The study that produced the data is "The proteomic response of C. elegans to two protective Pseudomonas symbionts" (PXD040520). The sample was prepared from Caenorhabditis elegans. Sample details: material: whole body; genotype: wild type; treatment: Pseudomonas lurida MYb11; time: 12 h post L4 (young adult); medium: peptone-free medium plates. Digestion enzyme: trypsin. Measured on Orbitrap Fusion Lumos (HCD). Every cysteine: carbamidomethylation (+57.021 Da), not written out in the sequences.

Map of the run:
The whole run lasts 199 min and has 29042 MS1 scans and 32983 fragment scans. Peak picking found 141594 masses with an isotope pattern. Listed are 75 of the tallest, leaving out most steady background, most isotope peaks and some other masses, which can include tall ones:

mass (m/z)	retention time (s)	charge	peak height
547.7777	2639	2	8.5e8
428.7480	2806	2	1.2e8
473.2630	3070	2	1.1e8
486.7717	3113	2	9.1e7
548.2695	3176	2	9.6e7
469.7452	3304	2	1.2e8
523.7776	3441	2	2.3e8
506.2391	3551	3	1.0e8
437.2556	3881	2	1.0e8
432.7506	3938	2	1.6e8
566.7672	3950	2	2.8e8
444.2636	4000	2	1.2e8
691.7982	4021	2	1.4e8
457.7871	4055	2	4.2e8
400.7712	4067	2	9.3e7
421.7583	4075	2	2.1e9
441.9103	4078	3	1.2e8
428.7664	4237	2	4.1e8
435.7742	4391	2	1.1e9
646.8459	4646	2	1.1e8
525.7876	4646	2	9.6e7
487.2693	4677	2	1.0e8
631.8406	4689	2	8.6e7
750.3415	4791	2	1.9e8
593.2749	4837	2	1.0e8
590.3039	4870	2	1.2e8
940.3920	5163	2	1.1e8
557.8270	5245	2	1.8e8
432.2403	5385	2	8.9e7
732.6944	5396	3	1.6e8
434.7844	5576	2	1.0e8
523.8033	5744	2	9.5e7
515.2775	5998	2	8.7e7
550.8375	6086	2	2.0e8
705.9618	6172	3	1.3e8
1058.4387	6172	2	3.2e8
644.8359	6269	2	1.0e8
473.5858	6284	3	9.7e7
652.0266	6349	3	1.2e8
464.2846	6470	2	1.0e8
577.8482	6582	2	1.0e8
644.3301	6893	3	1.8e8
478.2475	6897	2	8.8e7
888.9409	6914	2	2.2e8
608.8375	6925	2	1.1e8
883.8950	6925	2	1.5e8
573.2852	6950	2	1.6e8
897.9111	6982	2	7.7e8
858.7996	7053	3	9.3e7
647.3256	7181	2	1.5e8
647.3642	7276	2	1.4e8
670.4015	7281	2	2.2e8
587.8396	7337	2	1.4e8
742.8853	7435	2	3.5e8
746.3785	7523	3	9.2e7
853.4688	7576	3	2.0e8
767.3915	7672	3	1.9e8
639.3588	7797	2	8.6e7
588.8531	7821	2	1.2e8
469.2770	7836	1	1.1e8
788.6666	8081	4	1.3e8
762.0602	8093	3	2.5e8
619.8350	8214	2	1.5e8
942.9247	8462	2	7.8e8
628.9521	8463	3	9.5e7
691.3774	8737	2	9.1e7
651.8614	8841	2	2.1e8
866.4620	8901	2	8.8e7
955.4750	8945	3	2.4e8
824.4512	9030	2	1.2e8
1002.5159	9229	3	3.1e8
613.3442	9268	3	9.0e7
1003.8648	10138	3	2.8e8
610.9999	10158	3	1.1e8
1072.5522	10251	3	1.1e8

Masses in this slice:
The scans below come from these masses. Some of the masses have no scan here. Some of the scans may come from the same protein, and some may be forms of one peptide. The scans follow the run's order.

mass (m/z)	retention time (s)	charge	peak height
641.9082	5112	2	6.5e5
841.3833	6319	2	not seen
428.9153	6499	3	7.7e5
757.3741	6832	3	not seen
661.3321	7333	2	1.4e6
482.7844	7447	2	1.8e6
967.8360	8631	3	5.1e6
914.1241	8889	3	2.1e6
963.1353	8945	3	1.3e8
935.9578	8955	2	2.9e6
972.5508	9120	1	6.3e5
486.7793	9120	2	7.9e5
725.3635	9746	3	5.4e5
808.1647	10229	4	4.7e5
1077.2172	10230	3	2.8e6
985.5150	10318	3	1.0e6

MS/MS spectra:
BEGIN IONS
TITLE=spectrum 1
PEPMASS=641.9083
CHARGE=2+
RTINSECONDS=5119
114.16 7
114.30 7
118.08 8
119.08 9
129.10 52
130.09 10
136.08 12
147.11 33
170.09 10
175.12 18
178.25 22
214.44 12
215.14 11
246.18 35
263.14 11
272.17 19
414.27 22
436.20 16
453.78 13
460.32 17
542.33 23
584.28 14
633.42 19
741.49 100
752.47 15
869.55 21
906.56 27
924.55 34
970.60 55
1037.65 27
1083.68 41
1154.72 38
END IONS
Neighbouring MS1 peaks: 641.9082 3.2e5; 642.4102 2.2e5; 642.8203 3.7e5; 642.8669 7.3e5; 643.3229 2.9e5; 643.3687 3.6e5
Annotation: 129.10 -> y1-H2O; 130.09 -> y1-NH3; 147.11 -> y1; 215.14 -> int LT; 246.18 -> y2; 414.27 -> b4; 453.78 -> b9-H2O^2; 460.32 -> y4; 542.33 -> b5; 741.49 -> y7; 752.47 -> b7; 869.55 -> y8; 924.55 -> b9; 970.60 -> y9; 1037.65 -> b10; 1083.68 -> y10; 1154.72 -> y11
What it could be:
  KALTQPIATIVK: secure, 99%
Protein: Chaperonin homolog Hsp-60, mitochondrial (hsp-60, P50140)

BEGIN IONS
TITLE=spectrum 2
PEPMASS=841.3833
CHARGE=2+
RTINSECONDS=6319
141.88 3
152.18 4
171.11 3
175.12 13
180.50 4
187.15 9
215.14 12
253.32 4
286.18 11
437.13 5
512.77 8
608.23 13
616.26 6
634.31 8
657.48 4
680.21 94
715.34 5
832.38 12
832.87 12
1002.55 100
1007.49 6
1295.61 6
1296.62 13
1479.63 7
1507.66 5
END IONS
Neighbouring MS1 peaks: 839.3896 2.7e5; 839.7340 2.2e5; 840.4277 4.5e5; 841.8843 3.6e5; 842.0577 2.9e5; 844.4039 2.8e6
Annotation: -
What it could be: unidentified

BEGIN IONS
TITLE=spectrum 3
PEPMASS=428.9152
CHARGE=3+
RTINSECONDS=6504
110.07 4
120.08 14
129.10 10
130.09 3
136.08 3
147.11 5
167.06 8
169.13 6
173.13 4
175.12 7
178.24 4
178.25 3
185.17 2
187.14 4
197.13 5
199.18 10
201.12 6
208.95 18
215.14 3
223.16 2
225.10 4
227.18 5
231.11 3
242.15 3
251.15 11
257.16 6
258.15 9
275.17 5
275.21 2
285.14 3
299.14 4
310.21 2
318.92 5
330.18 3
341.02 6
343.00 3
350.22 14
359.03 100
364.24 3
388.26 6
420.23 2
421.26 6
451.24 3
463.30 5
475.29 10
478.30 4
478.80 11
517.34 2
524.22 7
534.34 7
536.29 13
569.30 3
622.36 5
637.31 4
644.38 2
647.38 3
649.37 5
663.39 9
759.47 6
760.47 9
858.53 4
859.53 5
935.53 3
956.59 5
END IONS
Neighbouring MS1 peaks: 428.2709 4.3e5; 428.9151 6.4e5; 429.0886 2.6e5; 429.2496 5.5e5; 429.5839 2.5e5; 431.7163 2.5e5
Annotation: 110.07 -> H immonium; 120.08 -> F immonium; 129.10 -> y1-H2O; 130.09 -> y1-NH3; 147.11 -> y1; 185.17 -> a2; 257.16 -> y2-H2O; 258.15 -> y2-NH3; 275.17 -> y2; 350.22 -> b3; 364.24 -> int IHL; 388.26 -> y3; 451.24 -> int HLAE; 463.30 -> b4; 475.29 -> y4; 534.34 -> b5; 622.36 -> y5; 663.39 -> b6; 935.53 -> y8
What it could be:
  VIHLAEFSLQK: secure, 99%
Protein: Acyl-coenzyme A thioesterase 8 (CELE_Y87G2A.2, Q9U1Q5)

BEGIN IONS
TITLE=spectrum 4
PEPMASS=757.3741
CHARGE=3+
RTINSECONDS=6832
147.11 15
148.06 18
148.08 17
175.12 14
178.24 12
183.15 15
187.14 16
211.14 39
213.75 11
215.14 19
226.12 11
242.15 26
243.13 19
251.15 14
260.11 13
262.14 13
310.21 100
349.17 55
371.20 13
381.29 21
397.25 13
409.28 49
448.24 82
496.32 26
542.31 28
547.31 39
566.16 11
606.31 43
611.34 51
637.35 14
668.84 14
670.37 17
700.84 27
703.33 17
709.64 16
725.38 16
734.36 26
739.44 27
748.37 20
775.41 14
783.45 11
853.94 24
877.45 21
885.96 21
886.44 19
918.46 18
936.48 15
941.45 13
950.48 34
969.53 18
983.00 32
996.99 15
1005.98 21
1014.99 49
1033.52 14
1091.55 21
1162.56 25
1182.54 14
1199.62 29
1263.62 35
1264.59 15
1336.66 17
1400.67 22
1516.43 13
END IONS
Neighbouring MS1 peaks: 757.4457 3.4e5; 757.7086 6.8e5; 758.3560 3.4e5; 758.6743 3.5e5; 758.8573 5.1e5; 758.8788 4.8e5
Annotation: 175.12 -> y1; 242.15 -> b3; 371.20 -> b4; 542.31 -> y5-CH4SO; 606.31 -> y5; 668.84 -> y12-CH4SO^2; 670.37 -> y6-CH4SO; 700.84 -> y12^2; 703.33 -> b14-H2O^2; 734.36 -> y6; 748.37 -> y13-H2O^2; 783.45 -> y7-CH4SO; 877.45 -> y16-NH3^2; 885.96 -> y16^2; 941.45 -> y17-H2O^2; 950.48 -> y17^2; 969.53 -> y9-CH4SO; 983.00 -> y18-CH4SO^2; 1005.98 -> y18-H2O^2; 1014.99 -> y18^2; 1033.52 -> y9; 1162.56 -> y10; 1199.62 -> y11-CH4SO; 1263.62 -> y11; 1400.67 -> y12
What it could be:
  GAIEESAVLHTEGELQGLNM(ox)R: secure, 99%
Protein: Probable isocitrate dehydrogenase [NAD] subunit beta, mitochondrial (idhb-1, Q93353)

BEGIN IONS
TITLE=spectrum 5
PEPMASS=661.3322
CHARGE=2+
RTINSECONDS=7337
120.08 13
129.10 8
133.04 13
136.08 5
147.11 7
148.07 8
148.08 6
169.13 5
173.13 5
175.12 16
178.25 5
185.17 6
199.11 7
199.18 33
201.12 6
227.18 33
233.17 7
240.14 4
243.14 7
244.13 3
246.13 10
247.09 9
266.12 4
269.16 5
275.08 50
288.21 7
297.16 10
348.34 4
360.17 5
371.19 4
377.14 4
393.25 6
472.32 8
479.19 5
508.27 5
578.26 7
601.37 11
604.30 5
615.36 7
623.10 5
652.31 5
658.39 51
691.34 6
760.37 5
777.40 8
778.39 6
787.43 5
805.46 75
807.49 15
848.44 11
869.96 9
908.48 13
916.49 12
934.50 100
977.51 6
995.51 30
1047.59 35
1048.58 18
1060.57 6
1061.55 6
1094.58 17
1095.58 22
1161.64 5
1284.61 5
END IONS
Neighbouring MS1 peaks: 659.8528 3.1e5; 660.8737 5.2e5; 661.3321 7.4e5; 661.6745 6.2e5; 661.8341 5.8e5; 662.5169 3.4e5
Annotation: 120.08 -> F immonium; 133.04 -> C(cam) immonium; 175.12 -> y1; 199.18 -> int LL-CO; 227.18 -> int LL; 243.14 -> int IE; 247.09 -> a3; 275.08 -> b3; 288.21 -> y2; 371.19 -> int GEAL; 472.32 -> y4; 601.37 -> y5; 658.39 -> y6; 805.46 -> y7; 916.49 -> y8-H2O; 934.50 -> y8; 1047.59 -> y9
What it could be:
  GGCIEFGEALLR: secure, 99%
Protein: GRAM domain-containing protein (C18B2.4, Q18075)

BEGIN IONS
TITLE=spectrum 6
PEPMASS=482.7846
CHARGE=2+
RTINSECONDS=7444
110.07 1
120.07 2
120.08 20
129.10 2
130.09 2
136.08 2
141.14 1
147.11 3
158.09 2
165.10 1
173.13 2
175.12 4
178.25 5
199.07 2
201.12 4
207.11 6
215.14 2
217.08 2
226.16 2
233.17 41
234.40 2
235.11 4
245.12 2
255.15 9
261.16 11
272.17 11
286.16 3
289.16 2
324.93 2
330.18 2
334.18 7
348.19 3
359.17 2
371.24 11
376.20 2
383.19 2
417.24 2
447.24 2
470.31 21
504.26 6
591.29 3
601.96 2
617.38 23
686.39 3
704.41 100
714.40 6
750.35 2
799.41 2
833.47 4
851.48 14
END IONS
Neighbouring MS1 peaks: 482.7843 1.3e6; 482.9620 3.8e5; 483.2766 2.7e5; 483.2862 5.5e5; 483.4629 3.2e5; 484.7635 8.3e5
Annotation: 120.08 -> F immonium; 158.09 -> y1-NH3; 175.12 -> y1; 207.11 -> int FS-CO; 233.17 -> a2; 235.11 -> int FS; 255.15 -> y2-NH3; 261.16 -> b2; 272.17 -> y2; 330.18 -> b3-H2O; 334.18 -> int SFV; 348.19 -> b3; 371.24 -> y3; 417.24 -> y7-H2O^2; 470.31 -> y4; 617.38 -> y5; 686.39 -> y6-H2O; 704.41 -> y6; 833.47 -> y7-H2O; 851.48 -> y7
What it could be:
  LFSFVVPR: secure, 99%
Protein: Nose resistant to fluoxetine protein 5 (nrf-5, Q93796)

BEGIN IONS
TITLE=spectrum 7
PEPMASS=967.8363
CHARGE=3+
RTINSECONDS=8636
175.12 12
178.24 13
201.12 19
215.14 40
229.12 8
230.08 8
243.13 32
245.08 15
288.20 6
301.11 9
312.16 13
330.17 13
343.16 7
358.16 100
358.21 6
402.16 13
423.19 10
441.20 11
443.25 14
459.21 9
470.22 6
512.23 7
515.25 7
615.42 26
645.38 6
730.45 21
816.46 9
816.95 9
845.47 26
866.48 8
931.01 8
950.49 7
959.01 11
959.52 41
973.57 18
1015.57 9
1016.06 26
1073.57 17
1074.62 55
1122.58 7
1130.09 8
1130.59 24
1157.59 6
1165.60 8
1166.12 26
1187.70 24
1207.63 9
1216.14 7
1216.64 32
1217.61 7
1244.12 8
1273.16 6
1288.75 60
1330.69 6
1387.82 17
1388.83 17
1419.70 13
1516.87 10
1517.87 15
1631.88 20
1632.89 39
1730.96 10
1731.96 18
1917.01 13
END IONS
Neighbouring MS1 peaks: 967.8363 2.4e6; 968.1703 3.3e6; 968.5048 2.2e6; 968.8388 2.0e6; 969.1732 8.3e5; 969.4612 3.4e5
Annotation: 175.12 -> y1; 201.12 -> int VT; 215.14 -> a2; 229.12 -> int DI; 230.08 -> int ND; 243.13 -> b2; 245.08 -> int ED; 288.20 -> y2; 301.11 -> int AND; 330.17 -> a3; 343.16 -> int NDL; 358.16 -> b3; 402.16 -> int TAND; 443.25 -> int EVTI; 459.21 -> int EDIT; 615.42 -> y5; 730.45 -> y6; 816.46 -> y14^2; 845.47 -> y7; 950.49 -> y17-NH3^2; 959.01 -> y17^2; 973.57 -> y8; 1015.57 -> y18^2; 1074.62 -> y9; 1130.09 -> y20^2; 1165.60 -> y21^2; 1187.70 -> y10; 1207.63 -> y22-NH3^2; 1216.14 -> y22^2; 1288.75 -> y11; 1387.82 -> y12; 1388.83 -> y12 iso1; 1516.87 -> y13; 1517.87 -> y13 iso1; 1631.88 -> y14; 1632.89 -> y14 iso1; 1730.96 -> y15; 1731.96 -> y15 iso1; 1917.01 -> y17
What it could be:
  IEDITANDLGEVDEVTITKDDTLLLR: secure, 99%
Protein: Chaperonin homolog Hsp-60, mitochondrial (hsp-60, P50140)

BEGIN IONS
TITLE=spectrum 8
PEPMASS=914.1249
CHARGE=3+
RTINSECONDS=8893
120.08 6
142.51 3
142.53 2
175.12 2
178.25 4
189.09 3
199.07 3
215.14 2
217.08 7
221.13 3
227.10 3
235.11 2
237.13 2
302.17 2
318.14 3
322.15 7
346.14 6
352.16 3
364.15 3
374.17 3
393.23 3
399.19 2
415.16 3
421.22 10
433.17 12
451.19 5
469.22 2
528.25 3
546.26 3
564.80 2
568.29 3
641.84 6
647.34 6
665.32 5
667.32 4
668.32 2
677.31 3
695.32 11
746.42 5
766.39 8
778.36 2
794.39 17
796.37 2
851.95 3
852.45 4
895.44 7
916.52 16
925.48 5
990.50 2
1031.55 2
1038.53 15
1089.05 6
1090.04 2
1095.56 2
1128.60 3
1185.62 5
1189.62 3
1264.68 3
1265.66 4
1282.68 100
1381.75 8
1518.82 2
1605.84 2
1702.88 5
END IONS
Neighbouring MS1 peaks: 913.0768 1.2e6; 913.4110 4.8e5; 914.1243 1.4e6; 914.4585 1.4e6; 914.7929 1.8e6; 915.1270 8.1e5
Annotation: 120.08 -> F immonium; 175.12 -> y1; 189.09 -> a2; 199.07 -> b2-H2O; 215.14 -> int LT; 217.08 -> b2; 227.10 -> int PE; 235.11 -> int FS; 237.13 -> int HV; 302.17 -> int SLT; 322.15 -> int PSH; 346.14 -> b3-H2O; 364.15 -> b3; 374.17 -> int PEF; 421.22 -> int PSHV; 433.17 -> b4-H2O; 451.19 -> b4; 469.22 -> int FPSH; 546.26 -> b5-H2O; 564.80 -> y11^2; 641.84 -> y13^2; 665.32 -> b6; 695.32 -> int PEFPSH; 746.42 -> y7; 851.95 -> y17^2; 852.45 -> y17^2 iso1; 916.52 -> y9; 925.48 -> y18^2; 1031.55 -> y10; 1038.53 -> y20^2; 1089.05 -> y21^2; 1128.60 -> y11; 1185.62 -> y12; 1264.68 -> y13-H2O; 1265.66 -> y13-NH3; 1282.68 -> y13; 1381.75 -> y14; 1518.82 -> y15; 1605.84 -> y16; 1702.88 -> y17
What it could be:
  DTFSLTPEFPSHVPGPDGLVSNITGR: secure, 99%
Protein: Acyl-coenzyme A thioesterase 8 (CELE_Y87G2A.2, Q9U1Q5)

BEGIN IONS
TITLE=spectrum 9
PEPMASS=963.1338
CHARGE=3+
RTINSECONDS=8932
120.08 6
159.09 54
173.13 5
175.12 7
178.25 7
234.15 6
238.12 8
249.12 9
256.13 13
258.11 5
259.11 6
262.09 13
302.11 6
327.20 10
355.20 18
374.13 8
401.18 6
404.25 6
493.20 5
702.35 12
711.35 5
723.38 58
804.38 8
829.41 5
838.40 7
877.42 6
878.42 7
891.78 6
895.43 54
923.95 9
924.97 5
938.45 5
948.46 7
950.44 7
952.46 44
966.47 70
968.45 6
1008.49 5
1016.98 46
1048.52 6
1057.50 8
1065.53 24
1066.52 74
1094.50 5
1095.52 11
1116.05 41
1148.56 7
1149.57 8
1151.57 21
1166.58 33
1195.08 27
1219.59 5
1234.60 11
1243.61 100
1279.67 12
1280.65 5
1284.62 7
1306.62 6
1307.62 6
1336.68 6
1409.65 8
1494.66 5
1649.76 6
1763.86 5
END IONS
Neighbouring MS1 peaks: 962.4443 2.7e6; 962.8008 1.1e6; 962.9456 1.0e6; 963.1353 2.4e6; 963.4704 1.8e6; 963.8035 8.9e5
Annotation: -
What it could be: no confident match

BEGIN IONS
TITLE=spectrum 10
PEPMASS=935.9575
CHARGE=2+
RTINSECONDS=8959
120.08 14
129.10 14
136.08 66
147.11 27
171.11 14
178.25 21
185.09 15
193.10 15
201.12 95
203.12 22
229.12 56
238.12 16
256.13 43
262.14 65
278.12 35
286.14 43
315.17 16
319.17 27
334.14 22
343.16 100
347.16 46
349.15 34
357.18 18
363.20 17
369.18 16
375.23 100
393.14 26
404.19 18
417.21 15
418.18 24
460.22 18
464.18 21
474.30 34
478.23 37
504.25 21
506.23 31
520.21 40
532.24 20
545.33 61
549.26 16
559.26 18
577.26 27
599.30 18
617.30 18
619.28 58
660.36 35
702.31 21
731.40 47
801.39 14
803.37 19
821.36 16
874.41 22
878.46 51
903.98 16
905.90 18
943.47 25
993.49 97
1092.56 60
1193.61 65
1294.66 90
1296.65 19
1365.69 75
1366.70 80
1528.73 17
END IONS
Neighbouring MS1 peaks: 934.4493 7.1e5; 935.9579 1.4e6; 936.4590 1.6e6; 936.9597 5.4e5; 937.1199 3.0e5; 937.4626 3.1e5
Annotation: 120.08 -> F immonium; 129.10 -> y1-H2O; 136.08 -> Y immonium; 147.11 -> y1; 171.11 -> int LG; 201.12 -> a2; 229.12 -> b2; 262.14 -> y2; 278.12 -> int GGY; 286.14 -> b3; 315.17 -> a4; 334.14 -> int DFA; 343.16 -> b4; 349.15 -> int GGYA; 357.18 -> int ADAV; 375.23 -> y3; 474.30 -> y4; 478.23 -> a5; 506.23 -> b5; 545.33 -> y5; 559.26 -> b6-H2O; 577.26 -> b6; 660.36 -> y6; 731.40 -> y7; 878.46 -> y8; 993.49 -> y9; 1092.56 -> y10; 1193.61 -> y11; 1294.66 -> y12; 1365.69 -> y13; 1366.70 -> y13 iso1
What it could be:
  DLGGYATTVDFADAVIDK: secure, 99%
Protein: Probable isocitrate dehydrogenase [NAD] subunit beta, mitochondrial (idhb-1, Q93353)

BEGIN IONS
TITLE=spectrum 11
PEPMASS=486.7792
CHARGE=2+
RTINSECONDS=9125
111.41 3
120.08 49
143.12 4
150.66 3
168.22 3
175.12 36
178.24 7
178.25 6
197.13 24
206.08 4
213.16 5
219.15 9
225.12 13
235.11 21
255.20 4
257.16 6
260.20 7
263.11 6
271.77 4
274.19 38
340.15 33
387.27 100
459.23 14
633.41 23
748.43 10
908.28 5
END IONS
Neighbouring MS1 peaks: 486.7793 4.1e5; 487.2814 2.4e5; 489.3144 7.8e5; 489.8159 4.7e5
Annotation: 120.08 -> F immonium; 175.12 -> y1; 197.13 -> a2; 225.12 -> b2; 235.11 -> int DF-CO; 257.16 -> y2-NH3; 263.11 -> int DF; 274.19 -> y2; 340.15 -> b3; 387.27 -> y3; 633.41 -> y5
What it could be:
  (pyro)-QLDFVIVR: secure, 99%
Protein: Probable isocitrate dehydrogenase [NAD] subunit beta, mitochondrial (idhb-1, Q93353)

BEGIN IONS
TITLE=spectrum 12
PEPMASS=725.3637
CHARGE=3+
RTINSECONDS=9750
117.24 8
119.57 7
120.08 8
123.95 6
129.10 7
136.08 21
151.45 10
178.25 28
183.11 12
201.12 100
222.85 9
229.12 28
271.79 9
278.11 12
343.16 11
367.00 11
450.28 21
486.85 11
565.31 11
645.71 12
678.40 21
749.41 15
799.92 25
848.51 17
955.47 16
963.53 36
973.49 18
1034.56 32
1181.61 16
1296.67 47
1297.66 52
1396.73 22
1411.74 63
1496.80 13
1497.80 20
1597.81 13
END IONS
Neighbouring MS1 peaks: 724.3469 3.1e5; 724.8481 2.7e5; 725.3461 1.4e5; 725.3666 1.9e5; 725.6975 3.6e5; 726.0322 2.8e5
Against scan 10, the neutral mass is about 303.17 Da heavier. The peaks in common include that scan's b2 and b4. Moved by the same mass: that scan's y1 to 450.28 (y3 here), y2 to 565.31 (y4 here), y3 to 678.40 (y5 here), y5 to 848.51 (y7 here), y6 to 963.53 (y8 here).
Annotation: 120.08 -> F immonium; 136.08 -> Y immonium; 201.12 -> a2; 229.12 -> b2; 278.11 -> int GGY; 343.16 -> b4; 450.28 -> y3; 565.31 -> y4; 678.40 -> y5; 848.51 -> y7; 963.53 -> y8; 973.49 -> y18^2; 1034.56 -> y9; 1296.67 -> y11; 1297.66 -> y11 iso1
What it could be:
  DLGGYATTVDFADAVIDKFR: secure, 99%
Protein: Probable isocitrate dehydrogenase [NAD] subunit beta, mitochondrial (idhb-1, Q93353)

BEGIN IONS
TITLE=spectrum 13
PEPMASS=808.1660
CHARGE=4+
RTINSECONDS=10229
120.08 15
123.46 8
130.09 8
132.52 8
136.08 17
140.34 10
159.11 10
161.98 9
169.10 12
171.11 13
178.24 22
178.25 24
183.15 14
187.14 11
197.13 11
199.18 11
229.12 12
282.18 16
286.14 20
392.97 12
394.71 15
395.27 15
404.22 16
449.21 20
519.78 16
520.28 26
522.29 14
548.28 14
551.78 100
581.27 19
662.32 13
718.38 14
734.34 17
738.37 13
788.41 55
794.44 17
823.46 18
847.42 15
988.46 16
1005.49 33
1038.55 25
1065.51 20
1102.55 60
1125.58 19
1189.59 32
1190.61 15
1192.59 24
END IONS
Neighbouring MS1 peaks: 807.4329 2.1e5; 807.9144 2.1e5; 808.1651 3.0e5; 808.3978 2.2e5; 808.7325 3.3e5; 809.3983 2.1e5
Annotation: 130.09 -> y1-NH3; 136.08 -> Y immonium; 169.10 -> int PA; 171.11 -> b2; 229.12 -> int DL; 282.18 -> int ALP; 286.14 -> b3; 395.27 -> int LPAI; 449.21 -> b4; 519.78 -> y10-CH4SO^2; 520.28 -> a5; 522.29 -> int PPDIV; 548.28 -> b5; 551.78 -> y10^2; 581.27 -> y5; 662.32 -> y6-H2O; 734.34 -> b7; 847.42 -> b8; 988.46 -> y9-NH3; 1005.49 -> b10; 1038.55 -> y10-CH4SO; 1102.55 -> y10; 1125.58 -> y11-CH4SO; 1189.59 -> y11
What it could be:
  AVDYVADLASDALPAILNNLSPPDIVTDM(ox)AK selected as M+1: probable, 90%
Protein: Nose resistant to fluoxetine protein 5 (nrf-5, Q93796)

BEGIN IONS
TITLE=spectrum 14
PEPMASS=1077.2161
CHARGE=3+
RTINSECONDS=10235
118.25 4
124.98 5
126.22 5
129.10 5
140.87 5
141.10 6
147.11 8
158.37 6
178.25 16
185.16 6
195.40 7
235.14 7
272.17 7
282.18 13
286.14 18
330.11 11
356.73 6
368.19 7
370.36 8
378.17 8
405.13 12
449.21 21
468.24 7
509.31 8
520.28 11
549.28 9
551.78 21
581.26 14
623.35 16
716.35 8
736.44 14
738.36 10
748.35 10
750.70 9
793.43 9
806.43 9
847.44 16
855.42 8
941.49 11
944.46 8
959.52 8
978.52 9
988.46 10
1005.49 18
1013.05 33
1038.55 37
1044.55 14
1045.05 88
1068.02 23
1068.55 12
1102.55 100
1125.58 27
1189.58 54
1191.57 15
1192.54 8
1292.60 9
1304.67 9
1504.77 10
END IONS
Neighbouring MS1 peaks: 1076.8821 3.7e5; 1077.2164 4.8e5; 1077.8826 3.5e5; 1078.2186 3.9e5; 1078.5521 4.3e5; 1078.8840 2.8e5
Annotation: 129.10 -> y1-H2O; 147.11 -> y1; 282.18 -> int ALP; 286.14 -> b3; 378.17 -> int VDY; 449.21 -> b4; 509.31 -> int PAILN; 551.78 -> y10^2; 581.26 -> y5; 623.35 -> int PAILNN; 793.43 -> y7; 847.44 -> b8; 988.46 -> y9-NH3; 1005.49 -> b10; 1038.55 -> y10-CH4SO; 1102.55 -> y10; 1125.58 -> y11-CH4SO; 1189.58 -> y11; 1191.57 -> b12
What it could be:
  AVDYVADLASDALPAILNNLSPPDIVTDM(ox)AK selected as M+1: probable, 85%
  another sequence or form: outside chance, 15%
Protein: Nose resistant to fluoxetine protein 5 (nrf-5, Q93796)

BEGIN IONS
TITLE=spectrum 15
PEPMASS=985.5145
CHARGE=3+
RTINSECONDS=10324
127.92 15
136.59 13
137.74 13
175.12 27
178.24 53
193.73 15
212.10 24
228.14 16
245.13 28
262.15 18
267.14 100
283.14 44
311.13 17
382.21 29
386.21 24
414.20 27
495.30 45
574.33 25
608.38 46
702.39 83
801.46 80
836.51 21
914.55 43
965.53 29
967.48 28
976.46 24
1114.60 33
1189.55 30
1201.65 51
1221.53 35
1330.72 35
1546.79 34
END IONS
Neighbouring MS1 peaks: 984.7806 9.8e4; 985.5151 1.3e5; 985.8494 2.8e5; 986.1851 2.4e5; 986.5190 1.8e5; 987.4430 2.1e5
Annotation: 175.12 -> y1; 212.10 -> b2; 228.14 -> int VQ; 262.15 -> y2; 283.14 -> b3; 382.21 -> b4; 495.30 -> b5; 574.33 -> y5; 608.38 -> b6; 702.39 -> y6; 801.46 -> y7; 914.55 -> y8; 965.53 -> b9; 1201.65 -> y11; 1546.79 -> y14
What it could be:
  NPAVLILDEATSALDTESEALVQQALSR: secure, 99%
Protein: ABC-type antigen peptide transporter (haf-2, O02086)

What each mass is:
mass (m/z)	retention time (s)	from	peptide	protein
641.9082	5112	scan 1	KALTQPIATIVK	hsp-60
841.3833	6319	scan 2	unlabelled	-
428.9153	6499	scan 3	VIHLAEFSLQK	Acyl-coenzyme A thioesterase 8 (Q9U1Q5)
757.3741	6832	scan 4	GAIEESAVLHTEGELQGLNM(ox)R	idhb-1
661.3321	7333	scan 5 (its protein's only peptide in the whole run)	GGCIEFGEALLR	C18B2.4 (rests on one peptide)
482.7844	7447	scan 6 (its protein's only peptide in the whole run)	LFSFVVPR	nrf-5 (rests on one peptide)
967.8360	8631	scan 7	IEDITANDLGEVDEVTITKDDTLLLR	hsp-60
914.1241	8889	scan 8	DTFSLTPEFPSHVPGPDGLVSNITGR	Acyl-coenzyme A thioesterase 8 (Q9U1Q5)
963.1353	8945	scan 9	unlabelled	-
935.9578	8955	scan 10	DLGGYATTVDFADAVIDK	idhb-1
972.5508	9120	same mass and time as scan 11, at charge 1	(pyro)-QLDFVIVR	idhb-1
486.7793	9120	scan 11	(pyro)-QLDFVIVR	idhb-1
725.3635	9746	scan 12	DLGGYATTVDFADAVIDKFR	idhb-1
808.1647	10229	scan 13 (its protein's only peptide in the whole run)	AVDYVADLASDALPAILNNLSPPDIVTDM(ox)AK selected as M+1	nrf-5 (rests on one peptide)
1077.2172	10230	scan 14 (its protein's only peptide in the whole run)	AVDYVADLASDALPAILNNLSPPDIVTDM(ox)AK selected as M+1	nrf-5 (rests on one peptide)
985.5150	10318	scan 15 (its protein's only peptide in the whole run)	NPAVLILDEATSALDTESEALVQQALSR	haf-2 (rests on one peptide)

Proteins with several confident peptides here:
- Scans 1 and 7: 2 peptides of Chaperonin homolog Hsp-60, mitochondrial (hsp-60, P50140). These scans cover residues 325-350 and 461-472 of its 568 residues.
- Scans 3 and 8: 2 peptides of Acyl-coenzyme A thioesterase 8 (CELE_Y87G2A.2, Q9U1Q5). These scans cover residues 95-105 and 111-136 of its 293 residues.
- Scans 4, 10, 11 and 12: 4 peptides of Probable isocitrate dehydrogenase [NAD] subunit beta, mitochondrial (idhb-1, Q93353). These scans cover residues 107-127, 154-161 and 359-378 of its 379 residues.
- Scans 6, 13 and 14: 2 peptides of Nose resistant to fluoxetine protein 5 (nrf-5, Q93796). These scans cover residues 41-71 and 466-473 of its 551 residues.